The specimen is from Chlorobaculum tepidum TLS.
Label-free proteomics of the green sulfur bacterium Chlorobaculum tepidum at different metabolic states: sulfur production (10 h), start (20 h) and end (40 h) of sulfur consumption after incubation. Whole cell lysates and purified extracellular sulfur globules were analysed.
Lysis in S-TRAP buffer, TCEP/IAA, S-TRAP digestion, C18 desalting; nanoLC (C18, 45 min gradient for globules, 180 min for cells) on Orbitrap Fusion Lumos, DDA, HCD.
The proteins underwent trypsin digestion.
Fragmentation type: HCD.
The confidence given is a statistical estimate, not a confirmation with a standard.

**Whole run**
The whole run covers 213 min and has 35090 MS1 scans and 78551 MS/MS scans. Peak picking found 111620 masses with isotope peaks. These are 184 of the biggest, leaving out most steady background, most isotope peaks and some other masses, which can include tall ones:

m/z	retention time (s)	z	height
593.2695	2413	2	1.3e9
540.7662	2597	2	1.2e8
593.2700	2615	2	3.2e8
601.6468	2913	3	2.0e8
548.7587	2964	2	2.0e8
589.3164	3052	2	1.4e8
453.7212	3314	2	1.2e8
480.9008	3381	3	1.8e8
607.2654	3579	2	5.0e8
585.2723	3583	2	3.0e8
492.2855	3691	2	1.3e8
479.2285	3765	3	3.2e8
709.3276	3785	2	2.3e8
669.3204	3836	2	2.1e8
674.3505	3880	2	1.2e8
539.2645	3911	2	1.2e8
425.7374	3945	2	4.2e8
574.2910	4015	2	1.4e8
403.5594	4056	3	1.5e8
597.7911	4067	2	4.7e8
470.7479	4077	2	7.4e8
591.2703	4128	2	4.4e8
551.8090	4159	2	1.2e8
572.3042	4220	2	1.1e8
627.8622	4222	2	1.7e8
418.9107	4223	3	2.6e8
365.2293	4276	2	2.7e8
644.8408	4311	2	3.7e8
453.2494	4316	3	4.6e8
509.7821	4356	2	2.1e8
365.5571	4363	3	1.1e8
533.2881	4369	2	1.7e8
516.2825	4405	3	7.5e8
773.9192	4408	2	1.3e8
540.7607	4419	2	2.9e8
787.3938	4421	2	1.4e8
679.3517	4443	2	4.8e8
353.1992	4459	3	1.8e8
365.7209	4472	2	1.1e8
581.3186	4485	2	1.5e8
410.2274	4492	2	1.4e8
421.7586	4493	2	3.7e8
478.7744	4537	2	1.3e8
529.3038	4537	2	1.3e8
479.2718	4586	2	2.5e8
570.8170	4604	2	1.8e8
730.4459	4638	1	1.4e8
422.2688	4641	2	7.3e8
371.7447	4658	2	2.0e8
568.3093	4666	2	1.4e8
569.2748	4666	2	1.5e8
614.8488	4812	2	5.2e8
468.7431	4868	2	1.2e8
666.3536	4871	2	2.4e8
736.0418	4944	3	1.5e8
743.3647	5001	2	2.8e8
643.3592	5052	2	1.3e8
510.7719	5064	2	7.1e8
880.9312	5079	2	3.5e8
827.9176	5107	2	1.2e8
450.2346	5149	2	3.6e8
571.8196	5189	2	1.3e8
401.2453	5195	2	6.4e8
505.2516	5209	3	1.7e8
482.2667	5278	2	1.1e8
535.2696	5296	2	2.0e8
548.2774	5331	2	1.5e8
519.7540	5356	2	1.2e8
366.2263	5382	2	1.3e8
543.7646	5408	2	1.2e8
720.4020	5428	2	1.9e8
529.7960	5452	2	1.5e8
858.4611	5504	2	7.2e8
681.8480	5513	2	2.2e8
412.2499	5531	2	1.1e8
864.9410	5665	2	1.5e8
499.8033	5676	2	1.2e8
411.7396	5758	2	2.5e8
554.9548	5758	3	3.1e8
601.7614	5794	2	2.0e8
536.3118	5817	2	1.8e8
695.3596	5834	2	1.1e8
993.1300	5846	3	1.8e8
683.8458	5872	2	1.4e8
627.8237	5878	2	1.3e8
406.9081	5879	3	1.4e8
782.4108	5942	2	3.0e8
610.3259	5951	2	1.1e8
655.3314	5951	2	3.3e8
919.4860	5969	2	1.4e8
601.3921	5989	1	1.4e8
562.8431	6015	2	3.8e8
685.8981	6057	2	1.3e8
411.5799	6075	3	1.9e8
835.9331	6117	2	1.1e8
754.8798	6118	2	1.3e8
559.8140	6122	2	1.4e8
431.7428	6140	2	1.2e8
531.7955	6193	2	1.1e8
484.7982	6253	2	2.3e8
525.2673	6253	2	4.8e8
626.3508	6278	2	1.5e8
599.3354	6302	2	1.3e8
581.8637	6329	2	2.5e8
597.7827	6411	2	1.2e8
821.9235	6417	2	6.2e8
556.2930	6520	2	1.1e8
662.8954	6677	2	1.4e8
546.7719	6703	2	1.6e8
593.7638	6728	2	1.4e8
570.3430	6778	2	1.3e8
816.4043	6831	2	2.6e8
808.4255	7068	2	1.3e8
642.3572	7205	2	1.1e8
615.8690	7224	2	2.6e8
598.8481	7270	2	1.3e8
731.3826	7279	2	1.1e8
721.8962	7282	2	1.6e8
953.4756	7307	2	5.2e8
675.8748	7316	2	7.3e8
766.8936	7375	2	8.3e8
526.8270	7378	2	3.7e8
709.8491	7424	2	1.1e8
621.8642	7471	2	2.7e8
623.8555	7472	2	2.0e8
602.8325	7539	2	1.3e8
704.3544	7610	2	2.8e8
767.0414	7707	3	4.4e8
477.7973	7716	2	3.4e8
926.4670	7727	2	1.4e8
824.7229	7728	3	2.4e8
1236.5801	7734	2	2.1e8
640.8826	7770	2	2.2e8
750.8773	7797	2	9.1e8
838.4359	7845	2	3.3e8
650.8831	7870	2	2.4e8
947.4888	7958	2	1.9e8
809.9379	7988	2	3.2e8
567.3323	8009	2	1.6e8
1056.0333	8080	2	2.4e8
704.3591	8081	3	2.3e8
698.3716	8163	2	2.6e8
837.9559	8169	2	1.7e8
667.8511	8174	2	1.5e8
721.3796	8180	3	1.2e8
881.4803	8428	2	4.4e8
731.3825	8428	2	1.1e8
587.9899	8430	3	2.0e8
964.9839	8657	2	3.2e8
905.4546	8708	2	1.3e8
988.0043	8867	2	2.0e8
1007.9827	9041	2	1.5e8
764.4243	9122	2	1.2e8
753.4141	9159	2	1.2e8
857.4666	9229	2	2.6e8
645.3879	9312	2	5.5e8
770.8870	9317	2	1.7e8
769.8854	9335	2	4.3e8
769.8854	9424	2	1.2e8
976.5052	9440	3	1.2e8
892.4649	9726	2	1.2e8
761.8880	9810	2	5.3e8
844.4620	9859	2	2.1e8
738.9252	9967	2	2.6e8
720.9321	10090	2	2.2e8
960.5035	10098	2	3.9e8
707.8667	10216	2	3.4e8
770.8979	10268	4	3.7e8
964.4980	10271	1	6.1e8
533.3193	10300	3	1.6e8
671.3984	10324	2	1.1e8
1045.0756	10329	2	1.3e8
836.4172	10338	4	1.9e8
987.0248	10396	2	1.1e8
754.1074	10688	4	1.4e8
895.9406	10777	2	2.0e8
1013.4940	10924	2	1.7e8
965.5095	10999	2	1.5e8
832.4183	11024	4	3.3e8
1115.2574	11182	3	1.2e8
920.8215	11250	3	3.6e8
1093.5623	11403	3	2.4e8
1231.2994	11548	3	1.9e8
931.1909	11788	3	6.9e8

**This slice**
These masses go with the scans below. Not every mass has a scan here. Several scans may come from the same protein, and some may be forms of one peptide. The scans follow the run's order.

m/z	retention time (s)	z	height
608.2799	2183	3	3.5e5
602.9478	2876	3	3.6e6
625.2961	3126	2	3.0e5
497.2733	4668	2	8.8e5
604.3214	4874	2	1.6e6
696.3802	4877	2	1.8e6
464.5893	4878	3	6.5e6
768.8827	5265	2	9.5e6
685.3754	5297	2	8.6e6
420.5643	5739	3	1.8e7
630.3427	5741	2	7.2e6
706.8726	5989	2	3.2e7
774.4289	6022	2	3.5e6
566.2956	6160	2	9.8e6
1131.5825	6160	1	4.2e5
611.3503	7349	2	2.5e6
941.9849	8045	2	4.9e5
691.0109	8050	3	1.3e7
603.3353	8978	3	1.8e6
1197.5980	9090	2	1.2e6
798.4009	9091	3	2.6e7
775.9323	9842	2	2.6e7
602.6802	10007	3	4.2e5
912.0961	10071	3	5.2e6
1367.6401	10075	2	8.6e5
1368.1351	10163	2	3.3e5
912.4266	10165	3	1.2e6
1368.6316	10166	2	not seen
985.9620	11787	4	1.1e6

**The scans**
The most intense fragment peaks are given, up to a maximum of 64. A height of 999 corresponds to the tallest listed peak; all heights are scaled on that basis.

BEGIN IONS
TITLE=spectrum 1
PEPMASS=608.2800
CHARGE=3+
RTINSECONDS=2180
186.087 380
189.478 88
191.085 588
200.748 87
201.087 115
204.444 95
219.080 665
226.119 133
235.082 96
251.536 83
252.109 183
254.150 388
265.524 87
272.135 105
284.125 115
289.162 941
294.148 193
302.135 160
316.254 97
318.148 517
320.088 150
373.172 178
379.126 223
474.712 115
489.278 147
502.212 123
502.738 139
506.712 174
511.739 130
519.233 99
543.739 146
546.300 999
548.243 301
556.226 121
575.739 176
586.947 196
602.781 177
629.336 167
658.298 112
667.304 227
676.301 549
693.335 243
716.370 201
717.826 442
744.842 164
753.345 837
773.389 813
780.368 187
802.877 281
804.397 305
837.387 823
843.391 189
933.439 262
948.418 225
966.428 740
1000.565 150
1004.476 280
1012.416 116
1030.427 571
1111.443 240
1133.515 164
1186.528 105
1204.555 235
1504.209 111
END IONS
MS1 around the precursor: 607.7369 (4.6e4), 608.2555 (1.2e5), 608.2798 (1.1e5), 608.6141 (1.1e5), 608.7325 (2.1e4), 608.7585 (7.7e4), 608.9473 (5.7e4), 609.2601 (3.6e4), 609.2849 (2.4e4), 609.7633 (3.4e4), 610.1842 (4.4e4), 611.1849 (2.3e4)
Putative peptide: M[Oxidation]AVATEAEAEKQSGDNR
Reliability: 0.99
Protein: CRISPR-associated protein, TM1801 family (CT1132, Q8KDC2)
Peak identities:
| m/z | ion |
|---|---|
| 289.16 | y2 |
| 753.35 | y14^2+ |
| 219.08 | b2 |
| 191.09 | a2 |
| 676.30 | y6 |
| 318.15 | b3 |
| 717.83 | y13^2+ |
| 254.15 | b3-64 |
| 804.40 | y7 |
| 548.24 | y5 |
| 802.88 | y15^2+ |
| 1004.48 | y9 |
| 933.44 | y8 |
| 1204.56 | y11 |
| 667.30 | y12^2+ |
| 586.95 | prec-64^3+ |
| 373.17 | internal ATEA |
| 602.78 | y11^2+ |
| 1133.52 | y10 |
| 302.14 | internal ATE |
| 502.74 | y9^2+ |
| 284.13 | internal ATE-18 |
| 201.09 | internal EA |
| 272.14 | y2-17 |

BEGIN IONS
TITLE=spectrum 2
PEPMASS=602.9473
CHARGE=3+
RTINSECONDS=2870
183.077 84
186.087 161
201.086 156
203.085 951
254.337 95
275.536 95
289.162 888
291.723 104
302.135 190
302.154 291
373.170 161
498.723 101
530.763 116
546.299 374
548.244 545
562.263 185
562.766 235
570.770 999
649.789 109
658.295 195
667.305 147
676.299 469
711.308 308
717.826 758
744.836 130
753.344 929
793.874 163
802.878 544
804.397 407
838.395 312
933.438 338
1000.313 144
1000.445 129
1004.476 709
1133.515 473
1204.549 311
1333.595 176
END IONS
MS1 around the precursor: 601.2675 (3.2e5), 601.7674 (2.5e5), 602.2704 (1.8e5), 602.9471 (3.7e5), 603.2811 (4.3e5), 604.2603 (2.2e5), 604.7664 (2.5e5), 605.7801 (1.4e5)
Relative to scan 1, the neutral mass is about 16.00 Da lighter. Shared peaks include that scan's y8, y9, y10, y11, y12^2+, y13^2+, y14^2+ and y15^2+. Moved by the same mass: scan 1's b2 to 203.09, b3 to 302.15.
Putative peptide: MAVATEAEAEKQSGDNR
Reliability: 0.99
Protein: CRISPR-associated protein, TM1801 family (CT1132, Q8KDC2)
Peak identities:
| m/z | ion |
|---|---|
| 203.09 | b2 |
| 753.34 | y14^2+ |
| 289.16 | y2 |
| 717.83 | y13^2+ |
| 1004.48 | y9 |
| 548.24 | y5 |
| 802.88 | y15^2+ |
| 1133.52 | y10 |
| 676.30 | y6 |
| 804.40 | y7 |
| 933.44 | y8 |
| 838.40 | y16^2+ |
| 1204.55 | y11 |
| 302.15 | b3 |
| 658.30 | y6-18 |
| 302.14 | internal ATE |
| 1333.60 | y12 |
| 793.87 | y15-18^2+ |
| 373.17 | internal ATEA |
| 201.09 | internal EA |
| 667.31 | y12^2+ |
| 744.84 | y14-17^2+ |
| 183.08 | internal EA-18 |

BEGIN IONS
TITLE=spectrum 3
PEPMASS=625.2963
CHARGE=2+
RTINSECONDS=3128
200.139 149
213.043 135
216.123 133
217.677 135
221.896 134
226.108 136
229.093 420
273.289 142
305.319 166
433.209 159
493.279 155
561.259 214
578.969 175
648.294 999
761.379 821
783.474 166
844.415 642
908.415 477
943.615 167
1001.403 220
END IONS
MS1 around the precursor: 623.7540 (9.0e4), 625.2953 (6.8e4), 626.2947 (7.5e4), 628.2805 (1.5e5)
Putative peptide: GGNIM[Oxidation]ISQEER
Reliability: 0.99
Protein: UPF0251 protein CT1277 (CT1277, Q8KCY0)
Peak identities:
| m/z | ion |
|---|---|
| 648.29 | y5 |
| 761.38 | y6 |
| 844.42 | y7-64 |
| 908.42 | y7 |
| 229.09 | b3 |
| 561.26 | y4 |
| 433.21 | y3 |

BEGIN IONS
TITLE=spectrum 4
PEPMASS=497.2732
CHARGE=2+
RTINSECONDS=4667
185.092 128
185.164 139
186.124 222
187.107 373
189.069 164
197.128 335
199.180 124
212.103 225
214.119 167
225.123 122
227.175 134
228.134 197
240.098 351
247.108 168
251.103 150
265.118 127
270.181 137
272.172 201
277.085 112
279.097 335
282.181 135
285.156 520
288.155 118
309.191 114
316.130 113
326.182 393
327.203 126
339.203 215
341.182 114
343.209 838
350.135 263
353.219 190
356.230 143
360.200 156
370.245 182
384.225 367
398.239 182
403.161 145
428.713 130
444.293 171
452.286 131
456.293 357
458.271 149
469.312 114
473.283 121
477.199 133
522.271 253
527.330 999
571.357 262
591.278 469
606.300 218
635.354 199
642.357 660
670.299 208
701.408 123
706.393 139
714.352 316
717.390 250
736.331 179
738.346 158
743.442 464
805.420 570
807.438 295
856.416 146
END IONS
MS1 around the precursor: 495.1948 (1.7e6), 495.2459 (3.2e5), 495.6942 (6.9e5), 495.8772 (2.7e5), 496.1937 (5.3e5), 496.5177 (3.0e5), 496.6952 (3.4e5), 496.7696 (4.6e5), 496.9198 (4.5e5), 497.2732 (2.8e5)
Putative peptide: SVTALSIM[Oxidation]R
Reliability: 0.90
Protein: Peptide ABC transporter, ATP-binding protein (CT0655, Q8KEN2)
Peak identities:
| m/z | ion |
|---|---|
| 743.44 | y7-64 |
| 187.11 | b2 |
| 807.44 | y7 |
| 571.36 | y5-64 |
| 522.27 | y4 |
| 635.35 | y5 |
| 458.27 | y4-64 |
| 706.39 | y6 |
| 288.16 | b3 |
| 341.18 | b4-18 |
Looks chimeric with: GMYDAIPAR (2+, m/z 497.25): b2 189.07, y3 343.21, y4 456.29, y5 527.33, y6 642.36, y7 805.42

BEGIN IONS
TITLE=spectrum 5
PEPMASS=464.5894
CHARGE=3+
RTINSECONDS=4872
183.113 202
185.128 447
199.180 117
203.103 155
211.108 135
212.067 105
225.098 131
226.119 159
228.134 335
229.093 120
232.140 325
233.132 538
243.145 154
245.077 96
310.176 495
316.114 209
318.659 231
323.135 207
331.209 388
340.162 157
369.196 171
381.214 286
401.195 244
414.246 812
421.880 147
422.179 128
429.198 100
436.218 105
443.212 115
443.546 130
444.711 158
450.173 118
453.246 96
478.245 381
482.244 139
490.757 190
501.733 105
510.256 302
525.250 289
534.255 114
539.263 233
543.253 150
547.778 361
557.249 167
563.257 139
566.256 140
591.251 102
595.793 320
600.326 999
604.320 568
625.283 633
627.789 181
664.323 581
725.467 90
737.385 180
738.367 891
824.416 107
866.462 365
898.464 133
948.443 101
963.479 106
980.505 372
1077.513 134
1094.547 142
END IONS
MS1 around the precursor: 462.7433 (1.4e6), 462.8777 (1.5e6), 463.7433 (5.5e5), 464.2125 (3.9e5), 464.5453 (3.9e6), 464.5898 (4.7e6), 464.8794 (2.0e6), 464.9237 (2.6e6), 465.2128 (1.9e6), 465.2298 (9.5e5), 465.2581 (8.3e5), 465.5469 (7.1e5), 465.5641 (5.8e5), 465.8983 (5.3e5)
Putative peptide: AILNNKIDEAYK
Reliability: 0.99
Protein: CRISPR-associated protein, TM1801 family (CT1132, Q8KDC2)
Peak identities:
| m/z | ion |
|---|---|
| 738.37 | y6 |
| 625.28 | y5 |
| 604.32 | y10^2+ |
| 310.18 | y2 |
| 185.13 | b2 |
| 980.51 | y8 |
| 866.46 | y7 |
| 547.78 | y9^2+ |
| 510.26 | y4 |
| 381.21 | y3 |
| 539.26 | y9-17^2+ |
| 316.11 | internal DEA |
| 490.76 | y8^2+ |
| 1094.55 | y9 |
| 482.24 | y8-17^2+ |
| 1077.51 | y9-17 |
| 963.48 | y8-17 |
| 429.20 | internal IDEA |

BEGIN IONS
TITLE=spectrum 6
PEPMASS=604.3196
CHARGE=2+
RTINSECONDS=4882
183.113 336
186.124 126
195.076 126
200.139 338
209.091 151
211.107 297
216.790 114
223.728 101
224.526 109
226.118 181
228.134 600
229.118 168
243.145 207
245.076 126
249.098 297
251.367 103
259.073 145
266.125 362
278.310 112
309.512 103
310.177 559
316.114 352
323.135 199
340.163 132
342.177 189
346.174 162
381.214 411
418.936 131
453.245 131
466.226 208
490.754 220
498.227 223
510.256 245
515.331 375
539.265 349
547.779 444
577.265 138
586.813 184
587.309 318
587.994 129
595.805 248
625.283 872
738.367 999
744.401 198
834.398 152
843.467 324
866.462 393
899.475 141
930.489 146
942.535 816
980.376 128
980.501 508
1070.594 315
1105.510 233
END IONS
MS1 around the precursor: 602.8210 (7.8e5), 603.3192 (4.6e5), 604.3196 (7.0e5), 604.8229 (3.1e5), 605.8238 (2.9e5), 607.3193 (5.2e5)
Relative to scan 5, this peptide measures about 184.12 Da lighter. The peaks in common include scan 5's y3, y4, y5, y6, y7, y8, y8^2+ and y9^2+.
Putative peptide: LNNKIDEAYK
Reliability: 0.99
Protein: CRISPR-associated protein, TM1801 family (CT1132, Q8KDC2)
Peak identities:
| m/z | ion |
|---|---|
| 738.37 | y6 |
| 625.28 | y5 |
| 228.13 | b2 |
| 310.18 | y2 |
| 980.50 | y8 |
| 547.78 | y9^2+ |
| 381.21 | y3 |
| 866.46 | y7 |
| 316.11 | internal DEA |
| 539.27 | y9-17^2+ |
| 200.14 | a2 |
| 211.11 | b2-17 |
| 595.81 | prec-17^2+ |
| 510.26 | y4 |
| 490.75 | y8^2+ |
| 243.15 | internal NK |
| 342.18 | b3 |
| 229.12 | internal ID |
| 453.25 | b4-17 |
| 245.08 | internal DE |

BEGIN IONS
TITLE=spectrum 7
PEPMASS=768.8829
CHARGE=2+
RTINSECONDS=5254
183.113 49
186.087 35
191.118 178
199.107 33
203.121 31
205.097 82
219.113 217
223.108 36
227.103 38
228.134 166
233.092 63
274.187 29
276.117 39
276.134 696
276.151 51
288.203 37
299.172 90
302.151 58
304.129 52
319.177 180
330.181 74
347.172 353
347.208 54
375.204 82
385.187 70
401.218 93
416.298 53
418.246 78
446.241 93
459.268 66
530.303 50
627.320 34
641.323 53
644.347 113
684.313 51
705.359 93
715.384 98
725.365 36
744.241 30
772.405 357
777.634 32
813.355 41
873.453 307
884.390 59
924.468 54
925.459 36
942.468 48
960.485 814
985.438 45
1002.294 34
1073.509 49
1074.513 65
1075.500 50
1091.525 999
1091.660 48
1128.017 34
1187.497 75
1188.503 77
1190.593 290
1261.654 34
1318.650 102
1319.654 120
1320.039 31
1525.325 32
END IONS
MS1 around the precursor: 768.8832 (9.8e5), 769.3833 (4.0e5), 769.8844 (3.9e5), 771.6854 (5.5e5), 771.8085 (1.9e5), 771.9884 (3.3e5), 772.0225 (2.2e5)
Putative peptide: AFGAVMSTGANAGQVR
Reliability: 0.99
Protein: CRISPR-associated protein, TM1801 family (CT1132, Q8KDC2)
Peak identities:
| m/z | ion |
|---|---|
| 1091.53 | y11 |
| 960.49 | y10 |
| 276.13 | b3 |
| 772.41 | y8 |
| 347.17 | b4 |
| 873.45 | y9 |
| 1190.59 | y12 |
| 219.11 | b2 |
| 319.18 | a4 |
| 191.12 | a2 |
| 228.13 | internal QV |
| 1319.65 | y14 iso1 |
| 644.35 | y6 |
| 1318.65 | y14 |
| 715.38 | y7 |
| 446.24 | b5 |
| 375.20 | internal FGAV |
| 205.10 | internal FG |
| 418.25 | a5 |
| 459.27 | y4 |
| 1074.51 | y11-18 iso1 |
| 302.15 | internal AVM |
| 530.30 | y5 |
| 1073.51 | y11-18 |
| 942.47 | y10-18 |
| 186.09 | internal AN |
| 627.32 | y6-17 |
| 274.19 | y2 |

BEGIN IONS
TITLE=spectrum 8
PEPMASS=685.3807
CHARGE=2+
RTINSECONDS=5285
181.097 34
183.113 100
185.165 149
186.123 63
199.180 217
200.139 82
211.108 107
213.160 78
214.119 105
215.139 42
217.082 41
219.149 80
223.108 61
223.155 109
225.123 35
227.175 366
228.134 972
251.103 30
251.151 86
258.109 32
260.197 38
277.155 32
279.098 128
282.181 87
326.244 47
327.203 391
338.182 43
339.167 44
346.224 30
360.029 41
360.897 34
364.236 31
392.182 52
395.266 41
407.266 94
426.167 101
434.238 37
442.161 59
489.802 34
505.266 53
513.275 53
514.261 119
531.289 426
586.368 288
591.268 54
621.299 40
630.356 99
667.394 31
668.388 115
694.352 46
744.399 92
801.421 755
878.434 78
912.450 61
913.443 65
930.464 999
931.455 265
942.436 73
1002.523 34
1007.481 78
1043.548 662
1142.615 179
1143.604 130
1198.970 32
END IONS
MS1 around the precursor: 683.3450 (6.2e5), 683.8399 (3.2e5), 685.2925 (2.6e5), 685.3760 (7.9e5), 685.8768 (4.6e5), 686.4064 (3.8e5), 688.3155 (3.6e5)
Putative peptide: LNVIEGNVPSATR
Reliability: 0.90
Protein: Peptide ABC transporter, ATP-binding protein (CT0655, Q8KEN2)
Peak identities:
| m/z | ion |
|---|---|
| 930.46 | y9 |
| 228.13 | b2 |
| 801.42 | y8 |
| 1043.55 | y10 |
| 531.29 | y5 |
| 327.20 | b3 |
| 1142.62 | y11 |
| 185.17 | internal VI-28 |
| 514.26 | y5-17 |
| 211.11 | b2-17 |
| 214.12 | internal NV |
| 630.36 | y6 |
| 744.40 | y7 |
| 200.14 | a2 |
| 213.16 | internal VI |
| 913.44 | y9-17 |
| 186.12 | internal NV-28 |
| 912.45 | y9-18 |
| 513.28 | y5-18 |
| 434.24 | y4 |

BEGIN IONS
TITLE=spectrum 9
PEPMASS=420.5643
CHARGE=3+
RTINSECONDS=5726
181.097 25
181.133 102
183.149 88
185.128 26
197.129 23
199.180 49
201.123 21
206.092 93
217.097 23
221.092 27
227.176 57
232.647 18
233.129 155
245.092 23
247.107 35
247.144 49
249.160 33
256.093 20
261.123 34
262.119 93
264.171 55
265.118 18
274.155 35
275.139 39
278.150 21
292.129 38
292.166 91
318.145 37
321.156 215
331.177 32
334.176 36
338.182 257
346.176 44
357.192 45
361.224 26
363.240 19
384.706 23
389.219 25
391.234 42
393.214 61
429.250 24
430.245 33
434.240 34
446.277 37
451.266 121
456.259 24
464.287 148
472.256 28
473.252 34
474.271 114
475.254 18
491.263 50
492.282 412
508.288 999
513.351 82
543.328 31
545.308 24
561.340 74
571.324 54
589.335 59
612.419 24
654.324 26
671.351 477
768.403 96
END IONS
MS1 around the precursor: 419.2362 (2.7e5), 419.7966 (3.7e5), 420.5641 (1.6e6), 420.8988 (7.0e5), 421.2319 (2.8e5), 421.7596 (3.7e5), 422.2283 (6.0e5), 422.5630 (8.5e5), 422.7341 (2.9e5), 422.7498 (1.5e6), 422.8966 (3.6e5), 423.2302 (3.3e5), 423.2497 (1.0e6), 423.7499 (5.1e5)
Putative peptide: KYTVPYGLYR
Reliability: 0.99
Protein: CRISPR-associated protein, TM1801 family (CT1132, Q8KDC2)
Peak identities:
| m/z | ion |
|---|---|
| 508.29 | y4 |
| 671.35 | y5 |
| 492.28 | b4 |
| 338.18 | y2 |
| 321.16 | y2-17 |
| 233.13 | internal PY-28 |
| 464.29 | a4 |
| 451.27 | y3 |
| 474.27 | b4-18 |
| 768.40 | y6 |
| 292.17 | b2 |
| 561.34 | a5 |
| 393.21 | b3 |
| 589.34 | b5 |
| 264.17 | a2 |
| 571.32 | b5-18 |
| 491.26 | y4-17 |
| 275.14 | b2-17 |
| 318.15 | internal PYG |
| 334.18 | internal YGL |
| 274.16 | b2-18 |
| 247.11 | internal YT-18 |
| 434.24 | y7^2+ |
| 261.12 | internal PY |
| 221.09 | internal YG |
| 654.32 | y5-17 |
| 197.13 | internal VP |
| 384.71 | y6^2+ |
| 201.12 | internal TV |
| 475.25 | b4-17 |
| 265.12 | internal YT |

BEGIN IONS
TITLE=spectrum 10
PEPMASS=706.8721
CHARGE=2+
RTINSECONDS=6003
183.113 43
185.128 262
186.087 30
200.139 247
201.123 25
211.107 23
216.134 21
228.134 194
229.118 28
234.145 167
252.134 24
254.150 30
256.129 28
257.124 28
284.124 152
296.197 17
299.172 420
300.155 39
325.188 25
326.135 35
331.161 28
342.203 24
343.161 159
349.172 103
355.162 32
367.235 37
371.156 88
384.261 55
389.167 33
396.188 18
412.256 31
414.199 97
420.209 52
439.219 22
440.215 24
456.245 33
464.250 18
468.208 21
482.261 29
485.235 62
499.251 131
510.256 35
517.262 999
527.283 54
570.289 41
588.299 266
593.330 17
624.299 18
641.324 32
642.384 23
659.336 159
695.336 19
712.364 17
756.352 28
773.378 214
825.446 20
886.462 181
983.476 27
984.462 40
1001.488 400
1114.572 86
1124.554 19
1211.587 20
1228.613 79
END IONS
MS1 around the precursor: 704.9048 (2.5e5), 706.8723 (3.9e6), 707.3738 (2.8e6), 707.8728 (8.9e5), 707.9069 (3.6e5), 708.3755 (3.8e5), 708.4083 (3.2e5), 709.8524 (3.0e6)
Putative peptide: ALNIDLNAAPADSK
Reliability: 0.99
Protein: CRISPR-associated protein, TM1801 family (CT1132, Q8KDC2)
Peak identities:
| m/z | ion |
|---|---|
| 517.26 | y5 |
| 299.17 | b3 |
| 1001.49 | y10 |
| 588.30 | y6 |
| 185.13 | b2 |
| 200.14 | internal LN-28 |
| 773.38 | y8 |
| 228.13 | internal LN |
| 886.46 | y9 |
| 234.15 | y2 |
| 343.16 | internal NID |
| 659.34 | y7 |
| 284.12 | internal PAD |
| 499.25 | y5-18 |
| 349.17 | y3 |
| 414.20 | internal DLNA |
| 371.16 | internal PADS |
| 1114.57 | y11 |
| 1228.61 | y12 |
| 384.26 | a4 |
| 527.28 | b5 |
| 420.21 | y4 |
| 570.29 | y6-18 |
| 984.46 | y10-17 |
| 510.26 | b5-17 |
| 456.25 | internal LNID |
| 355.16 | internal APAD |
| 641.32 | y7-18 |
| 412.26 | b4 |
| 186.09 | internal NA |
| 331.16 | y3-18 |
| 229.12 | internal ID |
| 756.35 | y8-17 |
| 257.12 | internal NAA |
| 983.48 | y10-18 |
| 201.12 | internal ID-28 |
| 342.20 | internal IDL |
| 216.13 | y2-18 |
| 825.45 | b8 |
| 1211.59 | y12-17 |

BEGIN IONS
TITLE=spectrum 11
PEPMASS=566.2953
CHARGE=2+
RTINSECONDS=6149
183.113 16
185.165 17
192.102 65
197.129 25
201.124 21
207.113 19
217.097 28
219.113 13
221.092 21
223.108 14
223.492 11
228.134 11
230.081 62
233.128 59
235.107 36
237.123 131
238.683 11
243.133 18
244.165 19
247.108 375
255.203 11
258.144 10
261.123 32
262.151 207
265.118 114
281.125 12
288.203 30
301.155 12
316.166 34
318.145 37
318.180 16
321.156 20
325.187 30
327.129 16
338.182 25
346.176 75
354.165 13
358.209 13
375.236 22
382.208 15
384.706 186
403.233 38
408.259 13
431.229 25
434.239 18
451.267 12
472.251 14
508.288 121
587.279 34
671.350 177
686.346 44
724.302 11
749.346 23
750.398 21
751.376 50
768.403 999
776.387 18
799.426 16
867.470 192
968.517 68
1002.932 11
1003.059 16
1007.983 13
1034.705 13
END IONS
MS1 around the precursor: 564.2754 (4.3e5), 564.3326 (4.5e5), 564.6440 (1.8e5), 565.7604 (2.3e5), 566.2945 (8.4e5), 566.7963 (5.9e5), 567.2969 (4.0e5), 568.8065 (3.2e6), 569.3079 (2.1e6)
Against scan 9, this peptide measures about 128.10 Da lighter. Recurring here: that scan's y2, y3, y4, y5, y6, y6^2+ and y7^2+. Shifted by that mass: that scan's b3 to 265.12 (b2 here).
Putative peptide: YTVPYGLYR
Reliability: 0.99
Protein: CRISPR-associated protein, TM1801 family (CT1132, Q8KDC2)
Peak identities:
| m/z | ion |
|---|---|
| 768.40 | y6 |
| 247.11 | b2-18 |
| 867.47 | y7 |
| 384.71 | y6^2+ |
| 671.35 | y5 |
| 237.12 | a2 |
| 508.29 | y4 |
| 265.12 | b2 |
| 346.18 | b3-18 |
| 968.52 | y8 |
| 233.13 | internal PY-28 |
| 751.38 | y6-17 |
| 318.15 | internal PYG |
| 261.12 | internal PY |
| 197.13 | internal VP |
| 338.18 | y2 |
| 431.23 | internal PYGL |
| 201.12 | internal TV |
| 221.09 | internal YG |
| 321.16 | y2-17 |
| 434.24 | y7^2+ |
| 183.11 | internal TV-18 |
| 451.27 | y3 |

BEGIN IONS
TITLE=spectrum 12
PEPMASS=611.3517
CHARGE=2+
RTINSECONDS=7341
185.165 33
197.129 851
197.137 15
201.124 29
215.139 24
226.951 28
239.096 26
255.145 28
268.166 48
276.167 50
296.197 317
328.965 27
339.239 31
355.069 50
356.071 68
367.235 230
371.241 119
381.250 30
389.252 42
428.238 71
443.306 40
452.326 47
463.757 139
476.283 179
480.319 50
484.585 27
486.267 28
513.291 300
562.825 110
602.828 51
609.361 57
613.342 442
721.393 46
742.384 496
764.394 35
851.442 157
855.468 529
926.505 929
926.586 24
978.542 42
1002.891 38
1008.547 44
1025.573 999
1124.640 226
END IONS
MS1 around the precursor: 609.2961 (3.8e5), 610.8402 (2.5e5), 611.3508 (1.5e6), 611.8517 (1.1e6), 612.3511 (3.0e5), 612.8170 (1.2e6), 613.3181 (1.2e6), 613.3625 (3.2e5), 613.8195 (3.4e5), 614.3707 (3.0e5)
Putative peptide: PVVALEHSITR
Reliability: 0.99
Protein: CRISPR-associated protein, TM1801 family (CT1132, Q8KDC2)
Peak identities:
| m/z | ion |
|---|---|
| 1025.57 | y9 |
| 926.51 | y8 |
| 197.13 | b2 |
| 855.47 | y7 |
| 742.38 | y6 |
| 613.34 | y5 |
| 296.20 | b3 |
| 513.29 | y9^2+ |
| 367.24 | b4 |
| 1124.64 | y10 |
| 476.28 | y4 |
| 463.76 | y8^2+ |
| 371.24 | y3-18 |
| 562.83 | y10^2+ |
| 428.24 | y7^2+ |
| 609.36 | b6 |
| 276.17 | y2 |
| 480.32 | b5 |
| 452.33 | a5 |
| 1008.55 | y9-17 |
| 389.25 | y3 |
| 339.24 | a4 |
| 201.12 | internal SI |
| 215.14 | internal IT |

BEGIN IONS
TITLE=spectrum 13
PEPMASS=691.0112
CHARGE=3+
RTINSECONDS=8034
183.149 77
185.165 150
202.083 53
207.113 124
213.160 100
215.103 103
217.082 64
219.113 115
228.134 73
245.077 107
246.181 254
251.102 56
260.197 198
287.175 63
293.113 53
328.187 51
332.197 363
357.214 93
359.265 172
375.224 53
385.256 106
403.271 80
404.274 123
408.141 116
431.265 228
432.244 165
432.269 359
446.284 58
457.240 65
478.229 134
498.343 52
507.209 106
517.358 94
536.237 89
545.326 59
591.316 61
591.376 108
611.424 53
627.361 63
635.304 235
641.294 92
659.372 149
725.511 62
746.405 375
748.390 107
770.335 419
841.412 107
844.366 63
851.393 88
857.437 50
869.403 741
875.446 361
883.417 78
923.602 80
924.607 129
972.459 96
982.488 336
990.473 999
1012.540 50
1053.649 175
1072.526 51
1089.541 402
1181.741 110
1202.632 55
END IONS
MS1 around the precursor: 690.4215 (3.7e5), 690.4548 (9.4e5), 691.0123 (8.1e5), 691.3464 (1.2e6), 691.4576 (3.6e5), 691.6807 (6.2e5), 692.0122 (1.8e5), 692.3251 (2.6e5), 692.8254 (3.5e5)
Putative peptide: SFKDYEVLVDESNLGEVK
Reliability: 0.99
Protein: CRISPR-associated protein, TM1801 family (CT1132, Q8KDC2)
Peak identities:
| m/z | ion |
|---|---|
| 990.47 | y9 |
| 869.40 | b7 |
| 770.34 | b6 |
| 1089.54 | y10 |
| 746.41 | y7 |
| 875.45 | y8 |
| 982.49 | b8 |
| 246.18 | y2 |
| 432.24 | y4 |
| 185.17 | internal VL-28 |
| 659.37 | y6 |
| 478.23 | b4 |
| 207.11 | a2 |
| 408.14 | internal DYE |
| 841.41 | a7 |
| 245.08 | internal DE |
| 507.21 | internal DYEV |
| 215.10 | internal VD |
| 213.16 | internal VL |
| 972.46 | y9-18 |
| 357.21 | y3-18 |
| 641.29 | b5 |
| 536.24 | internal KDYE |
| 851.39 | b7-18 |
| 228.13 | internal NL |
| 217.08 | internal ES |
| 545.33 | y5 |
| 1202.63 | y11 |
| 375.22 | y3 |
| 202.08 | internal SN |
| 293.11 | internal YE |
| 328.19 | internal LVD |
| 857.44 | y8-18 |

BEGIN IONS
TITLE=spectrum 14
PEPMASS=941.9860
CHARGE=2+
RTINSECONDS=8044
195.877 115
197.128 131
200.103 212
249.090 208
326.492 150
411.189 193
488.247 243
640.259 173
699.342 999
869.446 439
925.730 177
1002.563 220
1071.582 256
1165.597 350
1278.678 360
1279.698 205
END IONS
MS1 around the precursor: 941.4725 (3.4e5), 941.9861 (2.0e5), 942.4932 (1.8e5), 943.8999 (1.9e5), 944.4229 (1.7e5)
Putative peptide: QAVELLNM[Oxidation]VGIPNPSER
Reliability: 0.90
Protein: Peptide ABC transporter, ATP-binding protein (CT0655, Q8KEN2)
Peak identities:
| m/z | ion |
|---|---|
| 699.34 | y6 |
| 869.45 | y8 |
| 1278.68 | y12-64 |
| 1165.60 | y11-64 |
| 488.25 | y4 |
| 200.10 | b2 |
| 411.19 | b4-17 |

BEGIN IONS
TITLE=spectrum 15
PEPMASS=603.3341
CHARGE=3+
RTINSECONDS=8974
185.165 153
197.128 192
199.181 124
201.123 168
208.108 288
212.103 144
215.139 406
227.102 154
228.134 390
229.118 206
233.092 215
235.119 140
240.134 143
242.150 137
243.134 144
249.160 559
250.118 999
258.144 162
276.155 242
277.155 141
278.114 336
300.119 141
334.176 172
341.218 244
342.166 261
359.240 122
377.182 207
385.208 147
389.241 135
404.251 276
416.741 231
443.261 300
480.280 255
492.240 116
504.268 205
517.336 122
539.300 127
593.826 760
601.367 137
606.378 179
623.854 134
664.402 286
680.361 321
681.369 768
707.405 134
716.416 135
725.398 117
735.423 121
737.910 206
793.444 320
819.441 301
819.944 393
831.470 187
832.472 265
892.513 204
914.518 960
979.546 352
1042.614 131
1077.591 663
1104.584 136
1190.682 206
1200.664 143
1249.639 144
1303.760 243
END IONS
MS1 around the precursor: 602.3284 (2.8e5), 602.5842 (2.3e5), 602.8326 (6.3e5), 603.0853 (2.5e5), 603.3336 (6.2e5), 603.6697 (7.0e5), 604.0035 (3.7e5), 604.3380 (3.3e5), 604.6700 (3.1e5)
Putative peptide: NYVQLLGQDIFIKEK
Reliability: 0.99
Protein: CRISPR-associated protein, TM1801 family (CT1132, Q8KDC2)
Peak identities:
| m/z | ion |
|---|---|
| 250.12 | a2 |
| 1077.59 | y9 |
| 278.11 | b2 |
| 664.40 | y5 |
| 404.25 | y3 |
| 341.22 | internal VQL |
| 1303.76 | y11 |
| 276.16 | y2 |
| 377.18 | b3 |
| 1190.68 | y10 |
| 892.51 | y7 |
| 258.14 | y2-18 |
| 716.42 | y12^2+ |
| 707.41 | y12-18^2+ |
| 539.30 | y9^2+ |
| 517.34 | y4 |
Looks chimeric with: GIYLDGFKPTVIDLEK (3+, m/z 603.33): b3 334.18, y3 389.24, y4 504.27, y8 914.52, y9 1042.61

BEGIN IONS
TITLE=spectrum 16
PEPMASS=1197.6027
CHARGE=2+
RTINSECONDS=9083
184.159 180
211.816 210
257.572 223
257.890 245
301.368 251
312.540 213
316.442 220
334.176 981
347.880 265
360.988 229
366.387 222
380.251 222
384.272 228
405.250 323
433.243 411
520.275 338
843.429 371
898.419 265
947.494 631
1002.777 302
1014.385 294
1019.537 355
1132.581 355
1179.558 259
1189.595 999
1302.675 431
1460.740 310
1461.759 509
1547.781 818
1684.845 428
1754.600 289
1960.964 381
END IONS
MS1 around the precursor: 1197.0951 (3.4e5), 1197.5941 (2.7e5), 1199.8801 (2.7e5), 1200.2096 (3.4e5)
Putative peptide: GLYVFEHSSALGNAPASQLFER picked at isotope +1
Reliability: 0.90
Protein: CRISPR-associated protein, TM1801 family (CT1132, Q8KDC2)
Peak identities:
| m/z | ion |
|---|---|
| 1189.60 | y11 |
| 334.18 | b3 |
| 1547.78 | y15 |
| 947.49 | y8 |
| 1302.68 | y12 |
| 1684.85 | y16 |
| 433.24 | b4 |
| 1960.96 | y18 |
| 1132.58 | y10 |
| 405.25 | a4 |
| 1460.74 | y14 |

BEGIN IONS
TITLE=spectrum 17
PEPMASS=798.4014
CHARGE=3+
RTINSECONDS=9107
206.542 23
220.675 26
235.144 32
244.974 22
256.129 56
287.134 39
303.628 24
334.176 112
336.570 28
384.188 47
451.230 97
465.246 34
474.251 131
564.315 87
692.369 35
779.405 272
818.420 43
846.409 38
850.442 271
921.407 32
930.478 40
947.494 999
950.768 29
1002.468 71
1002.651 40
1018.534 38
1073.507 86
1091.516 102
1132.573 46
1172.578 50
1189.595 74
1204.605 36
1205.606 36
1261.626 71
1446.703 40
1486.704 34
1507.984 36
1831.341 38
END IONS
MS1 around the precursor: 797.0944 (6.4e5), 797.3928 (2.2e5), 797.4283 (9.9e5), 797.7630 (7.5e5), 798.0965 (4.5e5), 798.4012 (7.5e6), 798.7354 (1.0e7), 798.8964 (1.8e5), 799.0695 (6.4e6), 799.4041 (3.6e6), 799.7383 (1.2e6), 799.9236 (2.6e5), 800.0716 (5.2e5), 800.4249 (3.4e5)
Putative peptide: GLYVFEHSSALGNAPASQLFER
Reliability: 0.99
Protein: CRISPR-associated protein, TM1801 family (CT1132, Q8KDC2)
Peak identities:
| m/z | ion |
|---|---|
| 947.49 | y8 |
| 779.41 | y6 |
| 850.44 | y7 |
| 474.25 | y8^2+ |
| 334.18 | b3 |
| 1091.52 | b10 |
| 451.23 | y3 |
| 564.32 | y4 |
| 1073.51 | b10-18 |
| 1189.60 | y11 |
| 1261.63 | b12 |
| 1002.47 | b9-18 |
| 256.13 | internal PAS |
| 1172.58 | y11-17 |
| 384.19 | internal PASQ |
| 1132.57 | y10 |
| 818.42 | a7 |
| 1446.70 | b14 |
| 287.13 | y2-17 |
| 1018.53 | y9 |
| 846.41 | b7 |
| 1205.61 | b11 iso1 |
| 1204.61 | b11 |
| 692.37 | y5 |
| 465.25 | y8-18^2+ |

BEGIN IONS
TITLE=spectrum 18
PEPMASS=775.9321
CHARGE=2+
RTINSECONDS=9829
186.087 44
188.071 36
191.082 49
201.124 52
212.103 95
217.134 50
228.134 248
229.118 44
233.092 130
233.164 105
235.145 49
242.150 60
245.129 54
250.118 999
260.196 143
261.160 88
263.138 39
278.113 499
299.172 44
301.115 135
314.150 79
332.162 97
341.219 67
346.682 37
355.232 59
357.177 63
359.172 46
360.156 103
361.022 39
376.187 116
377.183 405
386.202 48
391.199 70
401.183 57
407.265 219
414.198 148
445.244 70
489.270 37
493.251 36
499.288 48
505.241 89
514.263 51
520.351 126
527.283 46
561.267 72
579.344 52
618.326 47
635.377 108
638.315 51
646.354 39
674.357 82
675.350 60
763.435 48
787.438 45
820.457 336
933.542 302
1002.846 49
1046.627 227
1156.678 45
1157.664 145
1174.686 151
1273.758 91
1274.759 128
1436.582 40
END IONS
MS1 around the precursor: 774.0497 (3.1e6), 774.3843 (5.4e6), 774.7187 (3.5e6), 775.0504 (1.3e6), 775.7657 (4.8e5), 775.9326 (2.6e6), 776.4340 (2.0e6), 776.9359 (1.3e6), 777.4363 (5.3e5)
Compared with scan 15, the neutral mass is about 257.13 Da lighter. The peaks in common include that scan's b2 and b3. Shifted by that mass: scan 15's y5 to 407.27 (y3 here), y7 to 635.38 (y5 here), y9 to 820.46 (y7 here), y10 to 933.54 (y8 here), y11 to 1046.63 (y9 here).
Putative peptide: NYVQLLGQDIFIK
Reliability: 0.99
Protein: CRISPR-associated protein, TM1801 family (CT1132, Q8KDC2)
Peak identities:
| m/z | ion |
|---|---|
| 250.12 | a2 |
| 278.11 | b2 |
| 377.18 | b3 |
| 820.46 | y7 |
| 933.54 | y8 |
| 228.13 | internal VQ |
| 1046.63 | y9 |
| 407.27 | y3 |
| 1174.69 | y10 |
| 414.20 | internal LGQD |
| 1157.66 | y10-17 |
| 260.20 | y2 |
| 301.12 | internal GQD |
| 1274.76 | y11 iso1 |
| 520.35 | y4 |
| 376.19 | internal DIF |
| 635.38 | y5 |
| 233.16 | internal IF-28 |
| 360.16 | b3-17 |
| 1273.76 | y11 |
| 505.24 | b4 |
| 261.16 | internal IF |
| 391.20 | internal YVQ |
| 341.22 | internal VQL |
| 357.18 | internal QDI |
| 242.15 | internal QL |
| 355.23 | internal QLL |
| 201.12 | internal DI-28 |
| 235.15 | internal YV-28 |
| 763.44 | y6 |
| 618.33 | b5 |
| 359.17 | b3-18 |
| 1156.68 | y10-18 |
| 299.17 | internal LGQ |
| 229.12 | internal DI |
| 186.09 | internal GQ |
| 263.14 | internal YV |
| 489.27 | internal DIFI |

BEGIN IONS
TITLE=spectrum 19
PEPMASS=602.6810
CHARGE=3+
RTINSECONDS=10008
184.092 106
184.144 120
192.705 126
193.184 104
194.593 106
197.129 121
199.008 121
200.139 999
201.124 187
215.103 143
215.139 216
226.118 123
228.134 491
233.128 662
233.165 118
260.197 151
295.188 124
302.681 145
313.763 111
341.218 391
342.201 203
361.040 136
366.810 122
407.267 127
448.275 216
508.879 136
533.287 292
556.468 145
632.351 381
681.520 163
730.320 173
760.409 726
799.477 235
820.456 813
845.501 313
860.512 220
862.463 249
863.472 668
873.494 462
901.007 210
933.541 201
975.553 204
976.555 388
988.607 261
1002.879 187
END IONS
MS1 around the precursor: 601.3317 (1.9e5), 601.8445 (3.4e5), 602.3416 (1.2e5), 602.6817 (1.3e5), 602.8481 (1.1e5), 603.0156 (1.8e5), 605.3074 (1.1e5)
Against scan 18, the neutral mass is about 255.17 Da heavier. Recurring here: that scan's y2, y3, y7 and y8. Moved by the same mass: scan 18's b2 to 533.29 (b4 here), b3 to 632.35 (b5 here), b4 to 760.41 (b6 here), b5 to 873.49 (b7 here).
Putative peptide: VRNYVQLLGQDIFIK
Reliability: 0.99
Protein: CRISPR-associated protein, TM1801 family (CT1132, Q8KDC2)
Peak identities:
| m/z | ion |
|---|---|
| 820.46 | y7 |
| 760.41 | b6 |
| 873.49 | b7 |
| 341.22 | internal VQL |
| 632.35 | b5 |
| 845.50 | a7 |
| 533.29 | b4 |
| 933.54 | y8 |
| 260.20 | y2 |
| 407.27 | y3 |

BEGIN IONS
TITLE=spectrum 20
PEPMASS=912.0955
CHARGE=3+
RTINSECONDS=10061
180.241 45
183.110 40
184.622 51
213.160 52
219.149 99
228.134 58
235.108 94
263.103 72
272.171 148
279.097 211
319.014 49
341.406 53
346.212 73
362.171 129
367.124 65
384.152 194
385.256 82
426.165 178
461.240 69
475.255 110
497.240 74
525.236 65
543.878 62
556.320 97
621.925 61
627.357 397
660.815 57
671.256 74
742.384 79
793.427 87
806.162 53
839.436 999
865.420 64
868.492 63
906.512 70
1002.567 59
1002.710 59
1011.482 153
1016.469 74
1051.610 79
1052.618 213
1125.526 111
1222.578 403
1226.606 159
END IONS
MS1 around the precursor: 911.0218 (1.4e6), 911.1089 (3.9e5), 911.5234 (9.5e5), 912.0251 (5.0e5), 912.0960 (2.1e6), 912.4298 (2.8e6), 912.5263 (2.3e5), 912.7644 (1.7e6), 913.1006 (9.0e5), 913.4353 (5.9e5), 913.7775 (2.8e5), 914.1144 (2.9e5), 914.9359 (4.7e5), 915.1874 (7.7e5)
Putative peptide: YDFVVLFDVQDGNPNGDPDAGNLPR
Reliability: 0.99
Protein: CRISPR-associated protein, TM1801 family (CT1132, Q8KDC2)
Peak identities:
| m/z | ion |
|---|---|
| 839.44 | y8 |
| 1222.58 | y12 |
| 627.36 | y6 |
| 279.10 | b2 |
| 384.15 | internal DGNP |
| 426.17 | b3 |
| 1226.61 | b10 |
| 1011.48 | y10 |
| 272.17 | y2 |
| 362.17 | internal DFV |
| 1125.53 | y11 |
| 475.26 | internal VLFD |
| 556.32 | y5 |
| 235.11 | internal DF-28 |
| 385.26 | y3 |
| 742.38 | y7 |
| 497.24 | y10-18^2+ |
| 346.21 | internal FVV |
| 263.10 | internal DF |
| 461.24 | internal DFVV |
| 525.24 | b4 |
| 228.13 | internal VQ |
| 213.16 | internal VL |

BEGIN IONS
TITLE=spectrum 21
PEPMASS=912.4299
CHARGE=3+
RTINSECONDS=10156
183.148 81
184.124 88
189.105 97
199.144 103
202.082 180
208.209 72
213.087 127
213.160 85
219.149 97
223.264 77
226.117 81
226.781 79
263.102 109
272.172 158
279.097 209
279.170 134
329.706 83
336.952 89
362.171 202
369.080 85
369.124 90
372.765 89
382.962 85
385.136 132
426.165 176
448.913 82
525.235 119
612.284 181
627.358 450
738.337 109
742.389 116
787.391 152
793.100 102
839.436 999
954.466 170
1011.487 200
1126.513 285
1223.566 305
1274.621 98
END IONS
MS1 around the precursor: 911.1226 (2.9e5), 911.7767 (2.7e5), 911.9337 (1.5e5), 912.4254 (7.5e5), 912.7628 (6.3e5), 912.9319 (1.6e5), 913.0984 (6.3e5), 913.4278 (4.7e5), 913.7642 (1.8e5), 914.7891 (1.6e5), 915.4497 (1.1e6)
Against scan 20, this peptide measures about 1.00 Da heavier. The peaks in common include that scan's b2, b3, b4, y2, y6, y7, y8 and y10. Shifted by that mass: scan 20's y11 to 1126.51, y12 to 1223.57.
Putative peptide: YDFVVLFDVQDGNPN[Deamidated]GDPDAGNLPR
Reliability: 0.90
Protein: CRISPR-associated protein, TM1801 family (CT1132, Q8KDC2)
Peak identities:
| m/z | ion |
|---|---|
| 839.44 | y8 |
| 627.36 | y6 |
| 1223.57 | y12 |
| 1126.51 | y11 |
| 279.10 | b2 |
| 362.17 | internal DFV |
| 1011.49 | y10 |
| 612.28 | y12^2+ |
| 426.17 | b3 |
| 954.47 | y9 |
| 272.17 | y2 |
| 385.14 | internal PN[Deamidated]GD |
| 213.09 | internal PN[Deamidated] |
| 525.24 | b4 |
| 742.39 | y7 |
| 263.10 | internal DF |
| 199.14 | internal VV |
| 213.16 | internal VL |

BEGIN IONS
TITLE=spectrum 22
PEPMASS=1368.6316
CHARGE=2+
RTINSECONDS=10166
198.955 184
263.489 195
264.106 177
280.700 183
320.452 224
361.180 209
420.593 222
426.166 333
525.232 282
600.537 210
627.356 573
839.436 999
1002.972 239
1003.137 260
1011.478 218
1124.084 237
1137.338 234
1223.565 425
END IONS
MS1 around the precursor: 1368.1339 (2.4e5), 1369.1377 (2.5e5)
Putative peptide: YDFVVLFDVQDGNPN[Deamidated]GDPDAGNLPR picked at isotope +1
Reliability: 0.90
Protein: CRISPR-associated protein, TM1801 family (CT1132, Q8KDC2)
Peak identities:
| m/z | ion |
|---|---|
| 839.44 | y8 |
| 627.36 | y6 |
| 1223.57 | y12 |
| 426.17 | b3 |
| 525.23 | b4 |
| 1011.48 | y10 |

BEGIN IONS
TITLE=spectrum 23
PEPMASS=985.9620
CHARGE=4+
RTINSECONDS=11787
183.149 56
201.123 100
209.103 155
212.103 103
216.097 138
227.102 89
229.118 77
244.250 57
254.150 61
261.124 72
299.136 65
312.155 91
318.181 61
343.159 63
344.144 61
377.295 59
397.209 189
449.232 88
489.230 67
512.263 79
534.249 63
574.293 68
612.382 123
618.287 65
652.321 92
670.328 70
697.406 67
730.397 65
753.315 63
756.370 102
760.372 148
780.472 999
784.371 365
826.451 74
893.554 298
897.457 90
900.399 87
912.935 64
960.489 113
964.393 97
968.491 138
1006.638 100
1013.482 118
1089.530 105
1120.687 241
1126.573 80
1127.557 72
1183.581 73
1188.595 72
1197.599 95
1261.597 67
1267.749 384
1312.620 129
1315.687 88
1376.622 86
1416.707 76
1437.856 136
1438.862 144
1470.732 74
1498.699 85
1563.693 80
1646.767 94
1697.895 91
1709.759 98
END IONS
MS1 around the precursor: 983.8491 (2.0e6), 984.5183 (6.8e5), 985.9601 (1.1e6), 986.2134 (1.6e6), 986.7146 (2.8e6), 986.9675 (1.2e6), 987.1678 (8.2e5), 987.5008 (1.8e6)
Putative peptide: AHGFVSANLASQTGFSAEDLDLFWDALLNM[Oxidation]FEHDR
Reliability: 0.90
Protein: CRISPR-associated protein, TM1801 family (CT1132, Q8KDC2)
Peak identities:
| m/z | ion |
|---|---|
| 784.37 | b8 |
| 209.10 | b2 |
| 968.49 | b10 |
| 1312.62 | y11-64 |
| 1013.48 | y8-64 |
| 1709.76 | y13 |
| 964.39 | y7 |
| 1197.60 | y10-64 |
| 652.32 | b7-18 |
| 897.46 | b9 |
| 449.23 | b9^2+ |
| 900.40 | y7-64 |
| 1376.62 | y11 |
| 1498.70 | y12-64 |
| 512.26 | b5 |
| 1183.58 | b12 |
| 670.33 | b7 |
| 1261.60 | y10 |
| 343.16 | y5-18^2+ |
| 344.14 | internal DLD |
Looks chimeric with: GLDFTGLFNLLPAPLNIR (2+, m/z 986.05): y5 612.38, y7 780.47, y8 893.55, y9 1006.64, y10 1120.69, y11 1267.75, y13 1437.86

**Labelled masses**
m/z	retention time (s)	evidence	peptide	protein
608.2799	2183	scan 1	M[Oxidation]AVATEAEAEKQSGDNR	CRISPR-associated protein, TM1801 family (Q8KDC2)
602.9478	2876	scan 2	MAVATEAEAEKQSGDNR	CRISPR-associated protein, TM1801 family (Q8KDC2)
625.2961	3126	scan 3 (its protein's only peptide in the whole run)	GGNIM[Oxidation]ISQEER	CT1277 (rests on one peptide)
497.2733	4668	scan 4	SVTALSIM[Oxidation]R	Peptide ABC transporter, ATP-binding protein (Q8KEN2)
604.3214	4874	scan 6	LNNKIDEAYK	CRISPR-associated protein, TM1801 family (Q8KDC2)
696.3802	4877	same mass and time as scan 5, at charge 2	AILNNKIDEAYK	CRISPR-associated protein, TM1801 family (Q8KDC2)
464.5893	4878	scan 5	AILNNKIDEAYK	CRISPR-associated protein, TM1801 family (Q8KDC2)
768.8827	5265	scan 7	AFGAVMSTGANAGQVR	CRISPR-associated protein, TM1801 family (Q8KDC2)
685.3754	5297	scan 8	LNVIEGNVPSATR	Peptide ABC transporter, ATP-binding protein (Q8KEN2)
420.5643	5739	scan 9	KYTVPYGLYR	CRISPR-associated protein, TM1801 family (Q8KDC2)
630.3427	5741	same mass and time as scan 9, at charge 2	KYTVPYGLYR	CRISPR-associated protein, TM1801 family (Q8KDC2)
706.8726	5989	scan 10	ALNIDLNAAPADSK	CRISPR-associated protein, TM1801 family (Q8KDC2)
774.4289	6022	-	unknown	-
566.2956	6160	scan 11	YTVPYGLYR	CRISPR-associated protein, TM1801 family (Q8KDC2)
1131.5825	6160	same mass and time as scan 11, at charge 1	YTVPYGLYR	CRISPR-associated protein, TM1801 family (Q8KDC2)
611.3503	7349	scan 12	PVVALEHSITR	CRISPR-associated protein, TM1801 family (Q8KDC2)
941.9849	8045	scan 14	QAVELLNM[Oxidation]VGIPNPSER	Peptide ABC transporter, ATP-binding protein (Q8KEN2)
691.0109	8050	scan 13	SFKDYEVLVDESNLGEVK	CRISPR-associated protein, TM1801 family (Q8KDC2)
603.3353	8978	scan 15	NYVQLLGQDIFIKEK	CRISPR-associated protein, TM1801 family (Q8KDC2)
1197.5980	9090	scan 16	GLYVFEHSSALGNAPASQLFER picked at isotope +1	CRISPR-associated protein, TM1801 family (Q8KDC2)
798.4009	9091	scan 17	GLYVFEHSSALGNAPASQLFER	CRISPR-associated protein, TM1801 family (Q8KDC2)
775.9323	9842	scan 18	NYVQLLGQDIFIK	CRISPR-associated protein, TM1801 family (Q8KDC2)
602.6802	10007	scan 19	VRNYVQLLGQDIFIK	CRISPR-associated protein, TM1801 family (Q8KDC2)
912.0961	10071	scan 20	YDFVVLFDVQDGNPNGDPDAGNLPR	CRISPR-associated protein, TM1801 family (Q8KDC2)
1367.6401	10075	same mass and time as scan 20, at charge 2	YDFVVLFDVQDGNPNGDPDAGNLPR	CRISPR-associated protein, TM1801 family (Q8KDC2)
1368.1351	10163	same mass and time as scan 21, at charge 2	YDFVVLFDVQDGNPN[Deamidated]GDPDAGNLPR	CRISPR-associated protein, TM1801 family (Q8KDC2)
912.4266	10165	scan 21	YDFVVLFDVQDGNPN[Deamidated]GDPDAGNLPR	CRISPR-associated protein, TM1801 family (Q8KDC2)
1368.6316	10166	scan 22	YDFVVLFDVQDGNPN[Deamidated]GDPDAGNLPR picked at isotope +1	CRISPR-associated protein, TM1801 family (Q8KDC2)
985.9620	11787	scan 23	AHGFVSANLASQTGFSAEDLDLFWDALLNM[Oxidation]FEHDR	CRISPR-associated protein, TM1801 family (Q8KDC2)

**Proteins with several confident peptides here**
- Scans 1, 2, 5, 6, 7, 9, 10, 11, 12, 13, 15, 16, 17, 18, 19, 20, 21, 22 and 23: 15 peptides of CRISPR-associated protein, TM1801 family (CT1132, Q8KDC2). These scans cover residues 8-32, 51-93, 125-140, 153-180, 185-229, 240-261 and 276-293 of its 299 residues.
- Scans 4, 8 and 14: 3 peptides of Peptide ABC transporter, ATP-binding protein (CT0655, Q8KEN2). These scans cover residues 48-56, 132-148 and 269-281 of its 321 residues.